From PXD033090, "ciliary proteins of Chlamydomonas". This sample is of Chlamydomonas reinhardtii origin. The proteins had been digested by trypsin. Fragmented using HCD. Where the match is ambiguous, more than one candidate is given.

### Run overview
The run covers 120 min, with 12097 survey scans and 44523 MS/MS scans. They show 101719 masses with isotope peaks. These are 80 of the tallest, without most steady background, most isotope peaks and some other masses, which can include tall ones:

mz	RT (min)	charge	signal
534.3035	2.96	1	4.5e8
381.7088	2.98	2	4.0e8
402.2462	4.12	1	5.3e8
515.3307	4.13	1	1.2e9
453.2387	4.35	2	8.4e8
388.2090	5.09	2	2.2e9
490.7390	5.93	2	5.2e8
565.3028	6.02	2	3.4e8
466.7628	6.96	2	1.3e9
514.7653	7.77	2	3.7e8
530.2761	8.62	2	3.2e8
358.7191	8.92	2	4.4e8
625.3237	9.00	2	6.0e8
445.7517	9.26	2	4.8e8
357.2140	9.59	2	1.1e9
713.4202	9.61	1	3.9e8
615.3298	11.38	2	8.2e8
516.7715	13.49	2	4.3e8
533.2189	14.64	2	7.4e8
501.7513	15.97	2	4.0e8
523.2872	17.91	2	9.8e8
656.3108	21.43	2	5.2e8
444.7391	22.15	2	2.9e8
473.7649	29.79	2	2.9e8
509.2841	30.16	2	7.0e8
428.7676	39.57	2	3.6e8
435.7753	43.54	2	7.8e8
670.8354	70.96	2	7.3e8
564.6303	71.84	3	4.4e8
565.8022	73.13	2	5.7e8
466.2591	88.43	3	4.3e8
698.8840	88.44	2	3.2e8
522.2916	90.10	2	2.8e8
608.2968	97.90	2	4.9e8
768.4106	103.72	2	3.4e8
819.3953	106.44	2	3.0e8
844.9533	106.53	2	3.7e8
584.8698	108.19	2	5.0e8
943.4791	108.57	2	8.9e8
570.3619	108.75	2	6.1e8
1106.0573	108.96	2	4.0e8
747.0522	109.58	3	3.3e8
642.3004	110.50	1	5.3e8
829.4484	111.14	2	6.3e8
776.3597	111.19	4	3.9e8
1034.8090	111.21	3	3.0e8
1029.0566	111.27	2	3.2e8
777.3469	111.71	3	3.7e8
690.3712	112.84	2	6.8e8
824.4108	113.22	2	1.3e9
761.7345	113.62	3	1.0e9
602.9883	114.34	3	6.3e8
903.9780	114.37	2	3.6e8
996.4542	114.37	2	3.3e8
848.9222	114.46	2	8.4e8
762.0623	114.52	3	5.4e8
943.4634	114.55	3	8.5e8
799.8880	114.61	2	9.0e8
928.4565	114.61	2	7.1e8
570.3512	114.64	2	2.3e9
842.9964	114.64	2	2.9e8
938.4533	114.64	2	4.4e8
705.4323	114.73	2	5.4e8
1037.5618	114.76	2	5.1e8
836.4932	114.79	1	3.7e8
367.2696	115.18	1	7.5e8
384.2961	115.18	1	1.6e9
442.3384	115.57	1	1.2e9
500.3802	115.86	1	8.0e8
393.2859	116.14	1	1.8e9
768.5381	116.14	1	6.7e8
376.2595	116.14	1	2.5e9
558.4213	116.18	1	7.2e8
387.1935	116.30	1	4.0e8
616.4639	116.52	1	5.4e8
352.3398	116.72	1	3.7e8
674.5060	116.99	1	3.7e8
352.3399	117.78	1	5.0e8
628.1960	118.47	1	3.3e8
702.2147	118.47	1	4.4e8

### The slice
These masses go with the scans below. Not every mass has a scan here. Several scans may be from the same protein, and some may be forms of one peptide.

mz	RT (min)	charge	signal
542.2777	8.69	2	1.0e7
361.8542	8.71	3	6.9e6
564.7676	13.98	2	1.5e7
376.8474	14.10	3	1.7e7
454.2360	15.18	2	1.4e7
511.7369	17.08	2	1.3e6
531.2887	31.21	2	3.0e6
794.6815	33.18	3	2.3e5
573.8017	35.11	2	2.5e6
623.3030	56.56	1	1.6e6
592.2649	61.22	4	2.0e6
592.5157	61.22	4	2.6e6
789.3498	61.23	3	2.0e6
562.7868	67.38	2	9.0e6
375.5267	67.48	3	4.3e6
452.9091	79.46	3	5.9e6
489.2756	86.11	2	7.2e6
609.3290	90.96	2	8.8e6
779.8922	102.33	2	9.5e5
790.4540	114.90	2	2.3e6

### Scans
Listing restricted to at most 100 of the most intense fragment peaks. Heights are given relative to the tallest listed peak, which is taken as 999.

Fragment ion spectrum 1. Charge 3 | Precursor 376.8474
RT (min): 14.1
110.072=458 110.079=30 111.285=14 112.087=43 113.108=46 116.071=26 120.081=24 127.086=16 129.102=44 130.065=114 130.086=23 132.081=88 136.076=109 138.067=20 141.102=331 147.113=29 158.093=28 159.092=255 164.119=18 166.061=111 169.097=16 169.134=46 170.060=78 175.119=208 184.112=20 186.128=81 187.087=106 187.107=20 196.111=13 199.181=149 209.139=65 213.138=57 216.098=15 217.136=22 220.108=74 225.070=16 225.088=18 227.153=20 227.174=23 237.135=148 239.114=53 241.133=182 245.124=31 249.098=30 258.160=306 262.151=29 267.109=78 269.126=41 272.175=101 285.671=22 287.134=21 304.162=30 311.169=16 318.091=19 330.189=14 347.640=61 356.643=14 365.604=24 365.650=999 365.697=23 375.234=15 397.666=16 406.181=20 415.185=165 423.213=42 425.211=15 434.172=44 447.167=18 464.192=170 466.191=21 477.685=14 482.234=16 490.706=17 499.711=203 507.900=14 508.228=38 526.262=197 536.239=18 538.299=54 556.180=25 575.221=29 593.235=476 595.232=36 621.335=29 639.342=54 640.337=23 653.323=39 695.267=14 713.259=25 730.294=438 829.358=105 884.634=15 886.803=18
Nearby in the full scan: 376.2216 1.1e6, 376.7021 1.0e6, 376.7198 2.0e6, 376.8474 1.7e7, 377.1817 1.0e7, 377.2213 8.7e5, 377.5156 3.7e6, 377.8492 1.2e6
Ranked matches:
1. LWVHEC[Carbamidomethyl]ER, confident, 99%
From: Dynein beta chain, flagellar outer arm (ODA4, Q39565)
Assignments: {"H immonium": 110.07, "R-NH3 immonium": 112.09, "y1-NH3": 158.09, "W immonium": 159.09, "y1": 175.12, "int(VH-CO)": 209.14, "int(VH)": 237.14, "int(HE-CO)": 239.11, "int(HE-H2O)": 249.10, "int(HE)": 267.11, "a2": 272.18, "y2-NH3": 287.13, "y2": 304.16, "y5-H2O^2": 356.64, "y5^2": 365.65, "y6-H2O^2": 406.18, "y6^2": 415.19, "int(WVH)": 423.21, "y3-NH3": 447.17, "y3": 464.19, "y7-NH3^2": 499.71, "y7^2": 508.23, "int(HEC[Carbamidomethyl]E)": 556.18, "y4-H2O": 575.22, "y4": 593.24, "y5": 730.29, "y6": 829.36}

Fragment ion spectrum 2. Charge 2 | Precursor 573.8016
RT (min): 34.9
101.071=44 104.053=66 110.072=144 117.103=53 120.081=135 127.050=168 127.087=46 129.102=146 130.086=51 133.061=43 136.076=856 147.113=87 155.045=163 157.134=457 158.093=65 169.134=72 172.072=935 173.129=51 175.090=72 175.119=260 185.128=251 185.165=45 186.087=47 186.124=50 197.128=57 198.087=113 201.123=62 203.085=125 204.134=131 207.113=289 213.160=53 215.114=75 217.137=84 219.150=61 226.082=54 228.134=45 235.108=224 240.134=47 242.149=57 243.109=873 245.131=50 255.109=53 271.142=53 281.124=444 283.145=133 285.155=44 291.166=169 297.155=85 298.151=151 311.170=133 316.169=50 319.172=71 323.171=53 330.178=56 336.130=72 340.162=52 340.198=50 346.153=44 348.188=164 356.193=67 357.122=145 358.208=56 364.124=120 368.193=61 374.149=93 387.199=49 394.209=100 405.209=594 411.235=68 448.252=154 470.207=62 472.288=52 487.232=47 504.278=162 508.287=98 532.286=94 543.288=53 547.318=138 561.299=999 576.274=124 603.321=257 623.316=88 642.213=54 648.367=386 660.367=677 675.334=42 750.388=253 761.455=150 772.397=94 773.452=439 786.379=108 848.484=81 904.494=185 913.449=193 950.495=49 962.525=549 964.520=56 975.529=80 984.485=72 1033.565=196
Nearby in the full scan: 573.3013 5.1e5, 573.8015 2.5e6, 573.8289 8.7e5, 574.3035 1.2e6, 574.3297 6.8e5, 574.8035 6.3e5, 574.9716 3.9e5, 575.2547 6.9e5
Ranked matches:
1. GNAMLVGVGGSGK, confident, 99%
From: Dynein beta chain, flagellar outer arm (ODA4, Q39565)
Assignments: {"M immonium": 104.05, "y1-H2O": 129.10, "y1-NH3": 130.09, "y1": 147.11, "b2-NH3": 155.05, "int(NA-CO)": 158.09, "b2": 172.07, "int(AM-CO)": 175.09, "int(LV-CO)": 185.17, "int(NA)": 186.09, "y2-H2O": 186.12, "int(AM)": 203.09, "y2": 204.13, "int(LV)": 213.16, "a3": 215.11, "int(ML-CO)": 217.14, "b3-NH3": 226.08, "b3": 243.11, "int(ML)": 245.13, "int(GVGG)": 271.14, "y3": 291.17, "int(AML)": 316.17, "y4-H2O": 330.18, "a4": 346.15, "y4": 348.19, "b4-NH3": 357.12, "b4": 374.15, "y5-H2O": 387.20, "y5": 405.21, "b5-NH3": 470.21, "b5": 487.23, "y6": 504.28, "y7-H2O": 543.29, "y7": 561.30, "y8": 660.37, "y9": 773.45, "y10": 904.49, "y11": 975.53}
Further peaks fit a co-eluting peptide: LAGGSITVTATR, 2+, precursor 573.83. Ions: y1 175.12, b2 185.13, b3 242.15, y4 448.25, y5 547.32, y6 648.37, y7 761.46, y8 848.48, y10 962.53, y11 1033.57

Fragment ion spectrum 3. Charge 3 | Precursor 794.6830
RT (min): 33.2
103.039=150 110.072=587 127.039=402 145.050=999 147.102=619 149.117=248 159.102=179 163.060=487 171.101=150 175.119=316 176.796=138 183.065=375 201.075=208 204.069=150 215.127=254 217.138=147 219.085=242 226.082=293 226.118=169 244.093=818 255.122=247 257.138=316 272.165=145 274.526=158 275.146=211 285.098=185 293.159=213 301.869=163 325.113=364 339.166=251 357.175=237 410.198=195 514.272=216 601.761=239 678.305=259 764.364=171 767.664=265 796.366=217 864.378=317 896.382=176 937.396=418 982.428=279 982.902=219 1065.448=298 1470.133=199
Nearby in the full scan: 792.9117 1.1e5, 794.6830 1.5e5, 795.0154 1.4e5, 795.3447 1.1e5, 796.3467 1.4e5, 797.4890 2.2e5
Ranked matches:
1. ENIAYHM[Oxidation]AYAHQC[Carbamidomethyl]VSEASER, probable, 90%
From: Dynein beta chain, flagellar outer arm (ODA4, Q39565)
Assignments: {"H immonium": 110.07, "y1": 175.12, "b2-H2O": 226.08, "b2": 244.09, "b3-H2O": 339.17, "b3": 357.18, "b4-H2O": 410.20, "y10^2": 601.76, "y6": 678.31, "b15^2": 896.38, "y8": 937.40, "y9": 1065.45}

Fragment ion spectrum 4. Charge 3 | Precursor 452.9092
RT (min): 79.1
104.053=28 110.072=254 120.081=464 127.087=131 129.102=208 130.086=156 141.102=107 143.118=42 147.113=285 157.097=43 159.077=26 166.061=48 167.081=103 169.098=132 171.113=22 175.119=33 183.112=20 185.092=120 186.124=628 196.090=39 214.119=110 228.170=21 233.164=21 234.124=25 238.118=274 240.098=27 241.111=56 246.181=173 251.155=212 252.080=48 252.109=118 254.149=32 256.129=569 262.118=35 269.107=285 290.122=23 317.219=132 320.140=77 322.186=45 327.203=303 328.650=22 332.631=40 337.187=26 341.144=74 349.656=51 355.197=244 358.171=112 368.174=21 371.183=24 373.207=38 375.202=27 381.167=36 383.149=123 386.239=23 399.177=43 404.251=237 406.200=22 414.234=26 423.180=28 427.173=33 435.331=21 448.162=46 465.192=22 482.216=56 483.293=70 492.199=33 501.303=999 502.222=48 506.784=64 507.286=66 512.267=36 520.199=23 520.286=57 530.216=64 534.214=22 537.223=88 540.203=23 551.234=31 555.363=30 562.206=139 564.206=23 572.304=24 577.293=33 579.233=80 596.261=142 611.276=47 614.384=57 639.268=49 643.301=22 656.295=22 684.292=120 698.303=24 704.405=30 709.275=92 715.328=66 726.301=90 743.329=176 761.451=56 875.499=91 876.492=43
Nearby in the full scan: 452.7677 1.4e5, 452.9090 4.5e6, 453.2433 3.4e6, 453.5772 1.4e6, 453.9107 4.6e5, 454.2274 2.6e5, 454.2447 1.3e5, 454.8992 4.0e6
Ranked matches:
1. NVMHNFLPSAVK, confident, 99%
From: Dynein beta chain, flagellar outer arm (ODA4, Q39565)
Assignments: {"M immonium": 104.05, "H immonium": 110.07, "F immonium": 120.08, "y1-H2O": 129.10, "y1-NH3": 130.09, "int(AV-CO)": 143.12, "y1": 147.11, "int(PS-CO)": 157.10, "int(SA)": 159.08, "int(PS-H2O)": 167.08, "int(AV)": 171.11, "int(PS)": 185.09, "a2": 186.12, "b2": 214.12, "y2-H2O": 228.17, "int(NF-CO)": 234.12, "int(PSA-H2O)": 238.12, "int(MH-CO)": 241.11, "y2": 246.18, "y5^2": 251.16, "int(HN)": 252.11, "int(PSA)": 256.13, "int(NF)": 262.12, "int(MH)": 269.11, "b5-NH3^2": 290.12, "y3": 317.22, "int(PSAV)": 355.20, "int(VMH)": 368.17, "int(NFL)": 375.20, "int(MHN)": 383.15, "y4-H2O": 386.24, "int(HNF)": 399.18, "y4": 404.25, "b4-NH3": 465.19, "b4": 482.22, "y5-H2O": 483.29, "y5": 501.30, "y9^2": 506.78, "y9^2 isotope": 507.29, "int(MHNF)": 530.22, "y10^2": 572.30, "b5-NH3": 579.23, "b5": 596.26, "y6": 614.38, "b6-NH3": 726.30, "b6": 743.33, "y7": 761.45, "y8": 875.50}

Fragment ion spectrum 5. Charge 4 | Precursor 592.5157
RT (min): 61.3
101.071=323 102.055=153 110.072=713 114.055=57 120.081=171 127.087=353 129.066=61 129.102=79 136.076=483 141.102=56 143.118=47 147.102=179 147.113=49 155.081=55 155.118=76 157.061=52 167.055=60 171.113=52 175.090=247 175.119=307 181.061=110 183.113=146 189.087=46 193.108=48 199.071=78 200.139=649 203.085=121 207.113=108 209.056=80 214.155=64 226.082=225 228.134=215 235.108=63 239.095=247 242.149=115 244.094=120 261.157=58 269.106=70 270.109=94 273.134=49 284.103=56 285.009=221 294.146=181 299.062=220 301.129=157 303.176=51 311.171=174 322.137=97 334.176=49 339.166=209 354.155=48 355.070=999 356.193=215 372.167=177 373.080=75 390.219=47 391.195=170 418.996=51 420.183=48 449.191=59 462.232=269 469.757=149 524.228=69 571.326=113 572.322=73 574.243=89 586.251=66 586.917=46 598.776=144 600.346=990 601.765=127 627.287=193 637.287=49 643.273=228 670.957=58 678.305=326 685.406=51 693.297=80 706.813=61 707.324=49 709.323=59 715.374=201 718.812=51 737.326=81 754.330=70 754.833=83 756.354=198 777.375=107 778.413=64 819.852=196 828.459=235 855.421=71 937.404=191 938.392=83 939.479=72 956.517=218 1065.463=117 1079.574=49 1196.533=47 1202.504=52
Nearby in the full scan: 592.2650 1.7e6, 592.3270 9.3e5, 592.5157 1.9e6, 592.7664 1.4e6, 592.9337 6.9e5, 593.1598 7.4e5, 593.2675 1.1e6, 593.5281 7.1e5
Ranked matches:
1. ENIAYHMAYAHQC[Carbamidomethyl]VSEASER selected as M+1, confident, 99%
From: Dynein beta chain, flagellar outer arm (ODA4, Q39565)
Assignments: {"Q immonium": 101.07, "a1": 102.06, "H immonium": 110.07, "Y immonium": 136.08, "y1": 175.12, "b2-H2O": 226.08, "b2": 244.09, "b3-H2O": 339.17, "int(AYH)": 372.17, "y3": 391.20, "y4": 462.23, "y9-H2O^2": 524.23, "b5-NH3": 574.24, "y10^2": 601.77, "y11^2": 637.29, "y6": 678.31, "b12-NH3^2": 706.81, "y12^2": 718.81, "y13^2": 754.33, "y13^2 isotope": 754.83, "y7": 777.38, "y14^2": 819.85, "y8": 937.40, "y9": 1065.46, "y10": 1202.50}

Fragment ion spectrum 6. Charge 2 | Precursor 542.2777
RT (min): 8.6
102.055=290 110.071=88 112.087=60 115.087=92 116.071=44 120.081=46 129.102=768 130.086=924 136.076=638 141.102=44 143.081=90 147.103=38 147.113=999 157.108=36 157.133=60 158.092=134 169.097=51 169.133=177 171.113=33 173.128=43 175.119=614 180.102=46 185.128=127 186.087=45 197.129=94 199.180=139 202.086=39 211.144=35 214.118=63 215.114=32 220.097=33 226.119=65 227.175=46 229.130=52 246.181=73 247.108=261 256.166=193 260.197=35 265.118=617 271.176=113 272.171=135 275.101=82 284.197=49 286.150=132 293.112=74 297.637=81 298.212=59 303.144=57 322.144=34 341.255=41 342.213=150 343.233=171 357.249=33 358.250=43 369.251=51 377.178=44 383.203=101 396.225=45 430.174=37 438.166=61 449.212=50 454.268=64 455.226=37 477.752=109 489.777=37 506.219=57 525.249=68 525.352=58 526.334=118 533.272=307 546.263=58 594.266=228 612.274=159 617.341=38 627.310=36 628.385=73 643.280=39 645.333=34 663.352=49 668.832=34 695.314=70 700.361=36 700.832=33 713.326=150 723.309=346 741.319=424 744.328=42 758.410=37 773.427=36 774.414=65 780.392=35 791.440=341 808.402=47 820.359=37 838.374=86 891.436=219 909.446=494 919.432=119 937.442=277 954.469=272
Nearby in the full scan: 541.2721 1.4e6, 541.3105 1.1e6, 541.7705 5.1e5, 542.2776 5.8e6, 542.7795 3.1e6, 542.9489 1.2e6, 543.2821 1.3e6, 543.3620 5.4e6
Ranked matches:
1. EYYREPVK, confident, 99%
From: Dynein beta chain, flagellar outer arm (ODA4, Q39565)
Assignments: {"a1": 102.06, "R-NH3 immonium": 112.09, "y1-H2O": 129.10, "y1-NH3": 130.09, "Y immonium": 136.08, "y1": 147.11, "int(PV-CO)": 169.13, "int(PV)": 197.13, "y2": 246.18, "a2": 265.12, "b2-H2O": 275.10, "int(RE)": 286.15, "b2": 293.11, "b4-H2O^2": 297.64, "y3": 343.23, "int(REP)": 383.20, "y6^2": 396.23, "b3-H2O": 438.17, "int(YRE)": 449.21, "y4-H2O": 454.27, "y7^2": 477.75, "precursor-H2O^2": 533.27, "int(YREP)": 546.26, "b4-H2O": 594.27, "b4": 612.27, "y5": 628.39, "a5": 713.33, "b5-H2O": 723.31, "b5": 741.32, "y6-H2O": 773.43, "y6-NH3": 774.41, "y6": 791.44, "b6-H2O": 820.36, "b6": 838.37, "a7": 909.45, "b7-H2O": 919.43, "b7": 937.44}

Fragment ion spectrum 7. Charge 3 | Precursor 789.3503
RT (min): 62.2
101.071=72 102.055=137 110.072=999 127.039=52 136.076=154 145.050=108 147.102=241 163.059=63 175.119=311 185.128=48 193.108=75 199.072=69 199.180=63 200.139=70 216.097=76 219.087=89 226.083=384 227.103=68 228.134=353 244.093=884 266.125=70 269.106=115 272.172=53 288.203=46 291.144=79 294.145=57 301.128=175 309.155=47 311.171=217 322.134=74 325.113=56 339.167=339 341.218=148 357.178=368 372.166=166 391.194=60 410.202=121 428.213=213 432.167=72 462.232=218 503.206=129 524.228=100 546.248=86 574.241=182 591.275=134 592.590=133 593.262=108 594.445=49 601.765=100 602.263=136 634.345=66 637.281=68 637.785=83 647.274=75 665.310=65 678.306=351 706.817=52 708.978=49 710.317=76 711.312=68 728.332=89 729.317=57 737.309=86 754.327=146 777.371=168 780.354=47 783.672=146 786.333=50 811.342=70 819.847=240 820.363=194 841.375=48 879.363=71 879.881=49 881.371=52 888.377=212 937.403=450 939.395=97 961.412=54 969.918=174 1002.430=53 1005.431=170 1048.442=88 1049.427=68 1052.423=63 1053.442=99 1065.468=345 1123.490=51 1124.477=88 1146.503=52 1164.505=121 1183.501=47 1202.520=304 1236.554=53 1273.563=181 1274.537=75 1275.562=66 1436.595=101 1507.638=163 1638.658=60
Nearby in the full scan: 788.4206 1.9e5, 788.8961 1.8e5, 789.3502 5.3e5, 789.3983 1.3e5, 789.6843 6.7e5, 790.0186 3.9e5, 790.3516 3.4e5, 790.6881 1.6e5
Relative to scan 3, this peptide measures about 16.00 Da lighter. Recurring here: that scan's b2, b3, y1, y6, y8, y9 and y10^2. Shifted by that mass, divided by the ion's charge: that scan's b15^2 to 888.38.
Ranked matches:
1. ENIAYHMAYAHQC[Carbamidomethyl]VSEASER, confident, 99%
From: Dynein beta chain, flagellar outer arm (ODA4, Q39565)
Assignments: {"Q immonium": 101.07, "a1": 102.06, "H immonium": 110.07, "Y immonium": 136.08, "y1": 175.12, "int(IA)": 185.13, "int(NI-CO)": 200.14, "a2": 216.10, "b2-H2O": 226.08, "int(NI)": 228.13, "b2": 244.09, "int(HQ)": 266.13, "int(HM)": 269.11, "int(YH)": 301.13, "b3-H2O": 339.17, "b3": 357.18, "int(AYH)": 372.17, "y3": 391.19, "b4-H2O": 410.20, "b4": 428.21, "int(YHM)": 432.17, "y4": 462.23, "int(AYHM)": 503.21, "y9-H2O^2": 524.23, "b5-NH3": 574.24, "b5": 591.28, "y10-NH3^2": 593.26, "y10^2": 601.77, "y10^2 isotope": 602.26, "y11^2": 637.28, "y11^2 isotope": 637.79, "y6": 678.31, "b12-NH3^2": 706.82, "b6-H2O": 710.32, "b6-NH3": 711.31, "b6": 728.33, "y13^2": 754.33, "y7": 777.37, "precursor-NH3^3": 783.67, "b13-H2O^2": 786.33, "y14-NH3^2": 811.34, "y14^2": 819.85, "b7-H2O": 841.38, "b15-H2O^2": 879.36, "b15-NH3^2": 879.88, "b15^2": 888.38, "y8": 937.40, "y16-NH3^2": 961.41, "y16^2": 969.92, "y17^2": 1005.43, "y9-NH3": 1048.44, "y18-NH3^2": 1053.44, "y9": 1065.47, "b10-H2O": 1146.50, "b10": 1164.51, "y10": 1202.52, "y11": 1273.56, "y12": 1436.60, "y13": 1507.64}

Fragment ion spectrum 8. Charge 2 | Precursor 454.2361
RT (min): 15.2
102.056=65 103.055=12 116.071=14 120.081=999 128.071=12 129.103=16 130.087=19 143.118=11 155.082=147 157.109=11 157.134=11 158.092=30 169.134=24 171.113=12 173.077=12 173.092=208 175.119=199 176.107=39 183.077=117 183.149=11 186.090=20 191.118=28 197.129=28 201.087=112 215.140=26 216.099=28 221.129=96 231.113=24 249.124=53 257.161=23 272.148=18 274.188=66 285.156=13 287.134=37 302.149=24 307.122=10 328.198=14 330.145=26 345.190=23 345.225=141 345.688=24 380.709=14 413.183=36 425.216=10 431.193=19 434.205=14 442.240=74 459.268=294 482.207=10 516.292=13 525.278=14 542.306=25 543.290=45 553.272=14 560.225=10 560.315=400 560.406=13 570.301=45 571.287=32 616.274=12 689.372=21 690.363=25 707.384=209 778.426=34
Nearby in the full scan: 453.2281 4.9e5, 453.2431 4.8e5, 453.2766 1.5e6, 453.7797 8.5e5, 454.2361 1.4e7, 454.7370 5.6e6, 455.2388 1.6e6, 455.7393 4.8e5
Ranked matches:
1. EAFTNAVR, confident, 99%
From: Dynein beta chain, flagellar outer arm (ODA4, Q39565)
Assignments: {"a1": 102.06, "F immonium": 120.08, "int(AV-CO)": 143.12, "y1-H2O": 157.11, "y1-NH3": 158.09, "int(AV)": 171.11, "a2": 173.09, "y1": 175.12, "b2-H2O": 183.08, "b2": 201.09, "int(TN)": 216.10, "int(FT-CO)": 221.13, "int(FT-H2O)": 231.11, "int(FT)": 249.12, "y2-NH3": 257.16, "y5-NH3^2": 272.15, "y2": 274.19, "int(NAV)": 285.16, "int(TNA)": 287.13, "y3-NH3": 328.20, "b3-H2O": 330.15, "y6-H2O^2": 345.19, "y3": 345.23, "y7-H2O^2": 380.71, "b4-H2O": 431.19, "int(AFTN)": 434.21, "y4-NH3": 442.24, "y4": 459.27, "y5-H2O": 542.31, "y5-NH3": 543.29, "y5": 560.32, "b6-H2O": 616.27, "y6-H2O": 689.37, "y6-NH3": 690.36, "y6": 707.38, "y7": 778.43}

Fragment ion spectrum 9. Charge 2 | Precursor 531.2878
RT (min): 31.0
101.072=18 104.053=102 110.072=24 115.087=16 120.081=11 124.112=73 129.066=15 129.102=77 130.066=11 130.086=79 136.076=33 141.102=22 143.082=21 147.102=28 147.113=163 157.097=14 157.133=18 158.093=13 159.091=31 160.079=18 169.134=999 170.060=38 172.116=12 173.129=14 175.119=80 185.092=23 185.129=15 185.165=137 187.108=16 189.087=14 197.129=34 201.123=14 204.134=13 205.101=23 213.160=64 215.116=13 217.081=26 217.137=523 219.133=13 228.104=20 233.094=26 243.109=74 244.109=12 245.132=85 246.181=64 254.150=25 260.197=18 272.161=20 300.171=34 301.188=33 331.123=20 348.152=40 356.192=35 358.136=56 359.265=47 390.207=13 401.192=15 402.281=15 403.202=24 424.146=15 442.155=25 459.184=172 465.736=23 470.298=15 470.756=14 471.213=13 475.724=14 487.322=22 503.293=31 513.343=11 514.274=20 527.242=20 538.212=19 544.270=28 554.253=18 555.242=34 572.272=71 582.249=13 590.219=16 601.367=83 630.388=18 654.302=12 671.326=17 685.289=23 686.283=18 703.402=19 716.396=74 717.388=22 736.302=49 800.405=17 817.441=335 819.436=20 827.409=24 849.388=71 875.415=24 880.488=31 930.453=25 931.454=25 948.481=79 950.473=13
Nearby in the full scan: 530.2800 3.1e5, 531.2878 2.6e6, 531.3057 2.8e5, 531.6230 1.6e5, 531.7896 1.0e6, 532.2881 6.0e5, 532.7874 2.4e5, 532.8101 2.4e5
Ranked matches:
1. LMTDNQIVK, confident, 99%
From: Dynein beta chain, flagellar outer arm (ODA4, Q39565)
Assignments: {"Q immonium": 101.07, "M immonium": 104.05, "y1-H2O": 129.10, "y1-NH3": 130.09, "y1": 147.11, "a2": 217.14, "b2": 245.13, "y2": 246.18, "y5^2": 301.19, "int(TDN)": 331.12, "int(NQI)": 356.19, "int(DNQ)": 358.14, "y3": 359.27, "int(TDNQ)": 459.18, "y8-H2O^2": 465.74, "y4-NH3": 470.30, "y4": 487.32, "y5": 601.37, "b6-NH3": 686.28, "y6": 716.40, "y7": 817.44, "y8-NH3": 931.45, "y8": 948.48}

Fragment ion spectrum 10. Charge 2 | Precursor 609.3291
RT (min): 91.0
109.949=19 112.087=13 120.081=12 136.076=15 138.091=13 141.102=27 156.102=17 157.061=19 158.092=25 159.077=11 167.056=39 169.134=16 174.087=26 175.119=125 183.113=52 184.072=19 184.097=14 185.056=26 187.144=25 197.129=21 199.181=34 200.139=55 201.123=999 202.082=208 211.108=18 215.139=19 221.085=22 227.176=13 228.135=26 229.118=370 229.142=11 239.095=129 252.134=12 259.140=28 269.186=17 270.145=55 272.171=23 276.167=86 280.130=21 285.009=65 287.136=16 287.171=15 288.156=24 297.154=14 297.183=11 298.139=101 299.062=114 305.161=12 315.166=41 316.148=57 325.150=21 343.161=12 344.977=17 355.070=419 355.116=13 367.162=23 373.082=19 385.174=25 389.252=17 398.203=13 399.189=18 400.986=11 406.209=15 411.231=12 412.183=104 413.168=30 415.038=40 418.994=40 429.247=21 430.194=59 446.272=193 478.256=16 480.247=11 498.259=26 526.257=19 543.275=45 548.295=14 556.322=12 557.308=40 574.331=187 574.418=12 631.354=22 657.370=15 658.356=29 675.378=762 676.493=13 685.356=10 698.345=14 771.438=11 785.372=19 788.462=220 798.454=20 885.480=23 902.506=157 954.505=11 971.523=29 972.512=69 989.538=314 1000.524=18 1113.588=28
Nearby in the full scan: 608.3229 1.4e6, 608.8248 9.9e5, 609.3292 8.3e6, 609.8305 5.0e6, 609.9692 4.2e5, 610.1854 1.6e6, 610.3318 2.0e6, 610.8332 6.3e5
Ranked matches:
1. DLSNITQGLTR, confident, 99%
From: Dynein beta chain, flagellar outer arm (ODA4, Q39565)
Assignments: {"R-NH3 immonium": 112.09, "y1-NH3": 158.09, "int(SN-CO)": 174.09, "y1": 175.12, "int(SN-H2O)": 184.07, "int(IT-CO)": 187.14, "int(IT-H2O)": 197.13, "int(NI-CO)": 200.14, "a2": 201.12, "int(SN)": 202.08, "b2-H2O": 211.11, "int(IT)": 215.14, "int(NI)": 228.14, "b2": 229.12, "y2-NH3": 259.14, "y2": 276.17, "int(TQG)": 287.14, "a3": 288.16, "int(LSN-H2O)": 297.15, "b3-H2O": 298.14, "int(LSN)": 315.17, "b3": 316.15, "y3": 389.25, "b4-H2O": 412.18, "b4-NH3": 413.17, "y4-NH3": 429.25, "b4": 430.19, "y4": 446.27, "b5": 543.28, "y5-H2O": 556.32, "y5-NH3": 557.31, "y5": 574.33, "y6-H2O": 657.37, "y6-NH3": 658.36, "y6": 675.38, "y7-NH3": 771.44, "y7": 788.46, "y8-NH3": 885.48, "y8": 902.51, "y9-H2O": 971.52, "y9-NH3": 972.51, "y9": 989.54}

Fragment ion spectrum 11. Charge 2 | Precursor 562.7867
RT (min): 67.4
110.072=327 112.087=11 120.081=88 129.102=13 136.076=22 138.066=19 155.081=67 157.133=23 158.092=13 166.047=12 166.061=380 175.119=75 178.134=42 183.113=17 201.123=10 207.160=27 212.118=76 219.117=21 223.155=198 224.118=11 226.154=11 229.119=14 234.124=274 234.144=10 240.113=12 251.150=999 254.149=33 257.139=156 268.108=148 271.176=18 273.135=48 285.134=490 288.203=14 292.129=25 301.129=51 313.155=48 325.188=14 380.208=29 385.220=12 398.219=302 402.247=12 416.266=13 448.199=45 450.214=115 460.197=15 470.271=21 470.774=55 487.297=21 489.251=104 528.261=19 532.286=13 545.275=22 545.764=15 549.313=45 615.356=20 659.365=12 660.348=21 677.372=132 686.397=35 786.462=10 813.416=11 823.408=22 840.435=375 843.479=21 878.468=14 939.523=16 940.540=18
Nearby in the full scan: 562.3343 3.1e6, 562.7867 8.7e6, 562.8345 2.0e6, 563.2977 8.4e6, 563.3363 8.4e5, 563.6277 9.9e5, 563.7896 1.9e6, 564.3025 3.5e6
Ranked matches:
1. FHYQFNLR, confident, 99%
From: Dynein beta chain, flagellar outer arm (ODA4, Q39565)
Assignments: {"H immonium": 110.07, "R-NH3 immonium": 112.09, "F immonium": 120.08, "Y immonium": 136.08, "y1-NH3": 158.09, "y1": 175.12, "a2": 257.14, "y2-NH3": 271.18, "b2": 285.13, "y2": 288.20, "y3-NH3": 385.22, "y3": 402.25, "b3": 448.20, "y7^2": 489.25, "y4-NH3": 532.29, "y4": 549.31, "y5-NH3": 660.35, "y5": 677.37, "y6-NH3": 823.41, "y6": 840.44}

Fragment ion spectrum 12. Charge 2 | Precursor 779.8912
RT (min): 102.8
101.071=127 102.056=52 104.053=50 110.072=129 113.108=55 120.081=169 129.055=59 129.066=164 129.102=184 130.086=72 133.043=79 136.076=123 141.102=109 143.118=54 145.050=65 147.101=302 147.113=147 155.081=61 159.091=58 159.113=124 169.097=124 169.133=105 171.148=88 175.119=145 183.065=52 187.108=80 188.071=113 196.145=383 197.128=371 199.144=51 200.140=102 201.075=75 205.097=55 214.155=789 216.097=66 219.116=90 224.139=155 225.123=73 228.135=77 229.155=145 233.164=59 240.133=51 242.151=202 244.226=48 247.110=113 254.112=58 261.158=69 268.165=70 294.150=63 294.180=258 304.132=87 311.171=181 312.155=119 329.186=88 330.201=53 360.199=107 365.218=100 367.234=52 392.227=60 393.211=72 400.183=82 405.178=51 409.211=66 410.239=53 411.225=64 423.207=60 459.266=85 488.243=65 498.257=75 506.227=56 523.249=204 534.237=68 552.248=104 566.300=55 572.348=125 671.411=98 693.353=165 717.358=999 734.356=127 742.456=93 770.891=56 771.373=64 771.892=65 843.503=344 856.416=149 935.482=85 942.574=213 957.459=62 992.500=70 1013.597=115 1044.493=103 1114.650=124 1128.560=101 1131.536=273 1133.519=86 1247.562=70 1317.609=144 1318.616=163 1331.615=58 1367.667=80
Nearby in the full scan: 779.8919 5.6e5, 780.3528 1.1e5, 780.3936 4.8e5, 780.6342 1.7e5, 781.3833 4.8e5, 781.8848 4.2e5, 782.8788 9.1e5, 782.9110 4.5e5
Ranked matches:
1. QISVSSTYGINDFK, confident, 99%
From: Dynein beta chain, flagellar outer arm (ODA4, Q39565)
Assignments: {"a1": 101.07, "F immonium": 120.08, "y1-H2O": 129.10, "y1-NH3": 130.09, "Y immonium": 136.08, "y1": 147.11, "a2": 214.16, "b2-H2O": 224.14, "b2-NH3": 225.12, "b2": 242.15, "y2": 294.18, "b3-H2O": 311.17, "b3-NH3": 312.16, "b3": 329.19, "int(GIND)": 400.18, "y3": 409.21, "b4-H2O": 410.24, "b4-NH3": 411.23, "b5-NH3": 498.26, "y4-NH3": 506.23, "y4": 523.25, "y6": 693.35, "precursor-H2O^2": 770.89, "precursor-NH3^2": 771.37, "y7": 856.42, "y8": 957.46, "y9": 1044.49, "y10": 1131.54, "y12": 1317.61, "y12 isotope": 1318.62}

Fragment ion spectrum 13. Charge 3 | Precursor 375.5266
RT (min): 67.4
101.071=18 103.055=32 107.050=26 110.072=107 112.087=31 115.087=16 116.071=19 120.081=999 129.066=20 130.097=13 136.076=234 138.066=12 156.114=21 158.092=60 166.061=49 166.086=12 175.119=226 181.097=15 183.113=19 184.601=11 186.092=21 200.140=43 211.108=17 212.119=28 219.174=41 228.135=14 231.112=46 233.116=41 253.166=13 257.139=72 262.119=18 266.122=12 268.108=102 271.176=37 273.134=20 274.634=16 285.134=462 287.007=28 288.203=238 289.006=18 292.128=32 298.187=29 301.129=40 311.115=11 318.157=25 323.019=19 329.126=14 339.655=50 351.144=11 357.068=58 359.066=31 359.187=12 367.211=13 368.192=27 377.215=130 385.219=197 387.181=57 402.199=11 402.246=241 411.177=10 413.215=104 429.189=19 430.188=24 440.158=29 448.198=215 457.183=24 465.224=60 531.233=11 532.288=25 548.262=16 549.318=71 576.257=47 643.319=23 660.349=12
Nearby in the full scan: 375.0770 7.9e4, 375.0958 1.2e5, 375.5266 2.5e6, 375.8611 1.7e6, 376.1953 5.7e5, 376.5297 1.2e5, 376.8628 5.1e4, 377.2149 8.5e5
Same neutral mass as scan 11, at another charge and at about the same time. Shared peaks include that scan's b2, b3, y1, y2, y3 and y4.
Ranked matches:
1. FHYQFNLR, confident, 99%
From: Dynein beta chain, flagellar outer arm (ODA4, Q39565)
Assignments: {"Q immonium": 101.07, "H immonium": 110.07, "R-NH3 immonium": 112.09, "F immonium": 120.08, "Y immonium": 136.08, "y1-NH3": 158.09, "y1": 175.12, "int(NL-CO)": 200.14, "int(NL)": 228.14, "a2": 257.14, "int(FN)": 262.12, "y2-NH3": 271.18, "int(HY-CO)": 273.13, "b2": 285.13, "y2": 288.20, "int(YQ)": 292.13, "int(HY)": 301.13, "y3-NH3": 385.22, "y3": 402.25, "int(HYQ)": 429.19, "b3-H2O": 430.19, "b3": 448.20, "y4-NH3": 532.29, "a4": 548.26, "y4": 549.32, "b4": 576.26, "y5-NH3": 660.35}

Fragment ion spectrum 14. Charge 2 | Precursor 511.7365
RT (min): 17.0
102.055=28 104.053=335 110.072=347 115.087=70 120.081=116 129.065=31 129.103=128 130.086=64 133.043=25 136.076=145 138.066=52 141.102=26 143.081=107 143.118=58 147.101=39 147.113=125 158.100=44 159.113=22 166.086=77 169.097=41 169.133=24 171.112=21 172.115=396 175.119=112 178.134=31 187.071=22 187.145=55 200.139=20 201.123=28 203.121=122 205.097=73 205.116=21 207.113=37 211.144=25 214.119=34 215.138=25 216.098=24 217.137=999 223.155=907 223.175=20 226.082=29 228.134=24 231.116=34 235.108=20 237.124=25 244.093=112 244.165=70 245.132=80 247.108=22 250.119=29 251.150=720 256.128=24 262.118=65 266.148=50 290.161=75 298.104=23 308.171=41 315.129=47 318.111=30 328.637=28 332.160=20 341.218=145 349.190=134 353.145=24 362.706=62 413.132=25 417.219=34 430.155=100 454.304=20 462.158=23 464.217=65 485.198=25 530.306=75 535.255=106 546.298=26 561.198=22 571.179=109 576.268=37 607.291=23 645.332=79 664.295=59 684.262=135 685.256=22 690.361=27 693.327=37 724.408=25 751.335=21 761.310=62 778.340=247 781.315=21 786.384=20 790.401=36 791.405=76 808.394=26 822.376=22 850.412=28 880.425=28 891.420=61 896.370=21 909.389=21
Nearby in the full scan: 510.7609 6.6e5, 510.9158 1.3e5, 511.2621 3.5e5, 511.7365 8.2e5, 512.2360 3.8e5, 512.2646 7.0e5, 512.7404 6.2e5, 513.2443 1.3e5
Ranked matches:
1. MINEADMAK, confident, 99%
From: Dynein beta chain, flagellar outer arm (ODA4, Q39565)
Assignments: {"E immonium": 102.06, "M immonium": 104.05, "y1-H2O": 129.10, "y1-NH3": 130.09, "y1": 147.11, "y2-H2O": 200.14, "y2-NH3": 201.12, "a2": 217.14, "b2": 245.13, "int(NEA)": 315.13, "int(ADM)": 318.11, "y3-NH3": 332.16, "y3": 349.19, "int(NEAD)": 430.16, "y4": 464.22, "y5": 535.26, "y6": 664.30, "y7-NH3": 761.31, "y7": 778.34, "y8": 891.42}

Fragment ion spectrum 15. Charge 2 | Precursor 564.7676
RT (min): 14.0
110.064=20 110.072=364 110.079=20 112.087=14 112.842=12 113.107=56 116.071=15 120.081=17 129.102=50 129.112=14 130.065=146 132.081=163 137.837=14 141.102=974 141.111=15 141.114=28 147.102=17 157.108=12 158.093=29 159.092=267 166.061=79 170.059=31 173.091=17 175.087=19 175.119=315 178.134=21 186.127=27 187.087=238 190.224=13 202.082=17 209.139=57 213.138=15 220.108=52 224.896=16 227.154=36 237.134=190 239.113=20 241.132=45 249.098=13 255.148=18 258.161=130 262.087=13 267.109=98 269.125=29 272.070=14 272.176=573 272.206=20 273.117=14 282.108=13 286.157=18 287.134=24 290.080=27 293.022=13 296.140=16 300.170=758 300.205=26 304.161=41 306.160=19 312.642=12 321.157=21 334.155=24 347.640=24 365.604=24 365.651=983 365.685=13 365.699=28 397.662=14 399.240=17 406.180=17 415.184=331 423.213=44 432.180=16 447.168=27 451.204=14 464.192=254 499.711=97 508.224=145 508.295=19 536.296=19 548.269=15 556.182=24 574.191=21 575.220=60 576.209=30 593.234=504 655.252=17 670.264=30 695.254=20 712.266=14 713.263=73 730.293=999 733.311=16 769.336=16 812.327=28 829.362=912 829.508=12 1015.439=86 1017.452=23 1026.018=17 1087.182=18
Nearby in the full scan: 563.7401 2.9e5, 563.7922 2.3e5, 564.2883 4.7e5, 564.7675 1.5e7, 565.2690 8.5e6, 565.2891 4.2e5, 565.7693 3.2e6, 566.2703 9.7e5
The same neutral mass as scan 1, in a different charge state and at about the same time. Shared peaks include that scan's y2, y3, y4, y5, y5^2, y6, y6^2 and y7^2.
Ranked matches:
1. LWVHEC[Carbamidomethyl]ER, confident, 99%
From: Dynein beta chain, flagellar outer arm (ODA4, Q39565)
Assignments: {"H immonium": 110.07, "R-NH3 immonium": 112.09, "R immonium": 129.11, "y1-H2O": 157.11, "y1-NH3": 158.09, "W immonium": 159.09, "y1": 175.12, "int(VH-CO)": 209.14, "int(VH)": 237.13, "int(HE-CO)": 239.11, "int(HE-H2O)": 249.10, "int(WV-CO)": 258.16, "int(EC[Carbamidomethyl]-CO)": 262.09, "int(HE)": 267.11, "int(EC[Carbamidomethyl]-H2O)": 272.07, "a2": 272.18, "int(WV)": 286.16, "y2-NH3": 287.13, "int(EC[Carbamidomethyl])": 290.08, "b2": 300.17, "y2": 304.16, "y5^2": 365.65, "b3": 399.24, "y6-H2O^2": 406.18, "y6^2": 415.18, "int(WVH)": 423.21, "y3-NH3": 447.17, "y3": 464.19, "y7-NH3^2": 499.71, "y7^2": 508.22, "b4": 536.30, "int(HEC[Carbamidomethyl]E)": 556.18, "y4-H2O": 575.22, "y4-NH3": 576.21, "y4": 593.23, "y5-NH3": 713.26, "y5": 730.29, "y6": 829.36, "y7": 1015.44}

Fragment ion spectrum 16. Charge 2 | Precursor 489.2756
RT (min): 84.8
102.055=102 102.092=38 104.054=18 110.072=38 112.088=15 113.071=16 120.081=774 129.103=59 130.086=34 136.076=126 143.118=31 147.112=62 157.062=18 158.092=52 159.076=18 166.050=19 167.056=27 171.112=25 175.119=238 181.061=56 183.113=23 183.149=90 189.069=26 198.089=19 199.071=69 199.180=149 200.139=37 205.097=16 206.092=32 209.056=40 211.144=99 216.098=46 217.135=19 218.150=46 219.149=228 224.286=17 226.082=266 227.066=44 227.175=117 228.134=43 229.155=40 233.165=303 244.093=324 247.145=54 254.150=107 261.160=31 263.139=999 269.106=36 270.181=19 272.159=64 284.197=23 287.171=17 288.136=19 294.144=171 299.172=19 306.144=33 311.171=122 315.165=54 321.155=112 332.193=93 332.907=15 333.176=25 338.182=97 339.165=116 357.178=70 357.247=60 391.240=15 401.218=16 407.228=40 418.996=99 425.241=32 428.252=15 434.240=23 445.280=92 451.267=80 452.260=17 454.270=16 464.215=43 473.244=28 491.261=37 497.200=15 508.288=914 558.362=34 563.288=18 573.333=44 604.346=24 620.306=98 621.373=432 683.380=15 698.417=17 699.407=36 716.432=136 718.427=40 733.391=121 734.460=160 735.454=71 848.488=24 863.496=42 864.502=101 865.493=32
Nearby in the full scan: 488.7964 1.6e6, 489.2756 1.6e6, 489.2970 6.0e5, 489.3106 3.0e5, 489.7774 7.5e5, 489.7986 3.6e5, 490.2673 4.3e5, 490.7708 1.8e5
Ranked matches:
1. ENLLGLYR, confident, 99%
From: Dynein beta chain, flagellar outer arm (ODA4, Q39565)
Assignments: {"a1": 102.06, "R-NH3 immonium": 112.09, "Y immonium": 136.08, "y1-NH3": 158.09, "y1": 175.12, "a2": 216.10, "b2-H2O": 226.08, "b2-NH3": 227.07, "b2": 244.09, "int(LLG)": 284.20, "y2-NH3": 321.16, "y2": 338.18, "b3-H2O": 339.17, "b3": 357.18, "y3-NH3": 434.24, "y3": 451.27, "y4-NH3": 491.26, "y4": 508.29, "y5-NH3": 604.35, "y5": 621.37, "y6": 734.46}
Further peaks fit a co-eluting peptide: IFGTILNAK, 2+, precursor 488.80. Ions: y1 147.11, y2 218.15, b2 261.16, y3 332.19, y4 445.28, y5 558.36, y7 716.43, y8 863.50

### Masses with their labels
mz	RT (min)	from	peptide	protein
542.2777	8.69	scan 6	EYYREPVK	ODA4
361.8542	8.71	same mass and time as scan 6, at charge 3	EYYREPVK	ODA4
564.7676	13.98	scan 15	LWVHEC[Carbamidomethyl]ER	ODA4
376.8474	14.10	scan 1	LWVHEC[Carbamidomethyl]ER	ODA4
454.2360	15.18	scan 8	EAFTNAVR	ODA4
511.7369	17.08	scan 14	MINEADMAK	ODA4
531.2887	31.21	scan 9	LMTDNQIVK	ODA4
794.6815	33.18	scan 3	ENIAYHM[Oxidation]AYAHQC[Carbamidomethyl]VSEASER	ODA4
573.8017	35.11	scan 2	GNAMLVGVGGSGK	ODA4
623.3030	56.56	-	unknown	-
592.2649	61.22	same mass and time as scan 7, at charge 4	ENIAYHMAYAHQC[Carbamidomethyl]VSEASER	ODA4
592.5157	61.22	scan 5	ENIAYHMAYAHQC[Carbamidomethyl]VSEASER selected as M+1	ODA4
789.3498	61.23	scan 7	ENIAYHMAYAHQC[Carbamidomethyl]VSEASER	ODA4
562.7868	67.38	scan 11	FHYQFNLR	ODA4
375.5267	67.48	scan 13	FHYQFNLR	ODA4
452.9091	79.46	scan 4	NVMHNFLPSAVK	ODA4
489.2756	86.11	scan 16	ENLLGLYR	ODA4
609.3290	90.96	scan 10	DLSNITQGLTR	ODA4
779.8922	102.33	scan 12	QISVSSTYGINDFK	ODA4
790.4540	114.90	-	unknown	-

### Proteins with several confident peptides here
- Scans 1, 2, 3, 4, 5, 6, 7, 8, 9, 10, 11, 12, 13, 14, 15 and 16: 12 peptides of Dynein beta chain, flagellar outer arm (ODA4, Q39565). These scans cover residues 2711-2741, 2745-2752, 2756-2763, 2769-2777, 2873-2885, 2902-2923, 2935-2943, 2969-2976 and 3063-3082 of its 4568 residues.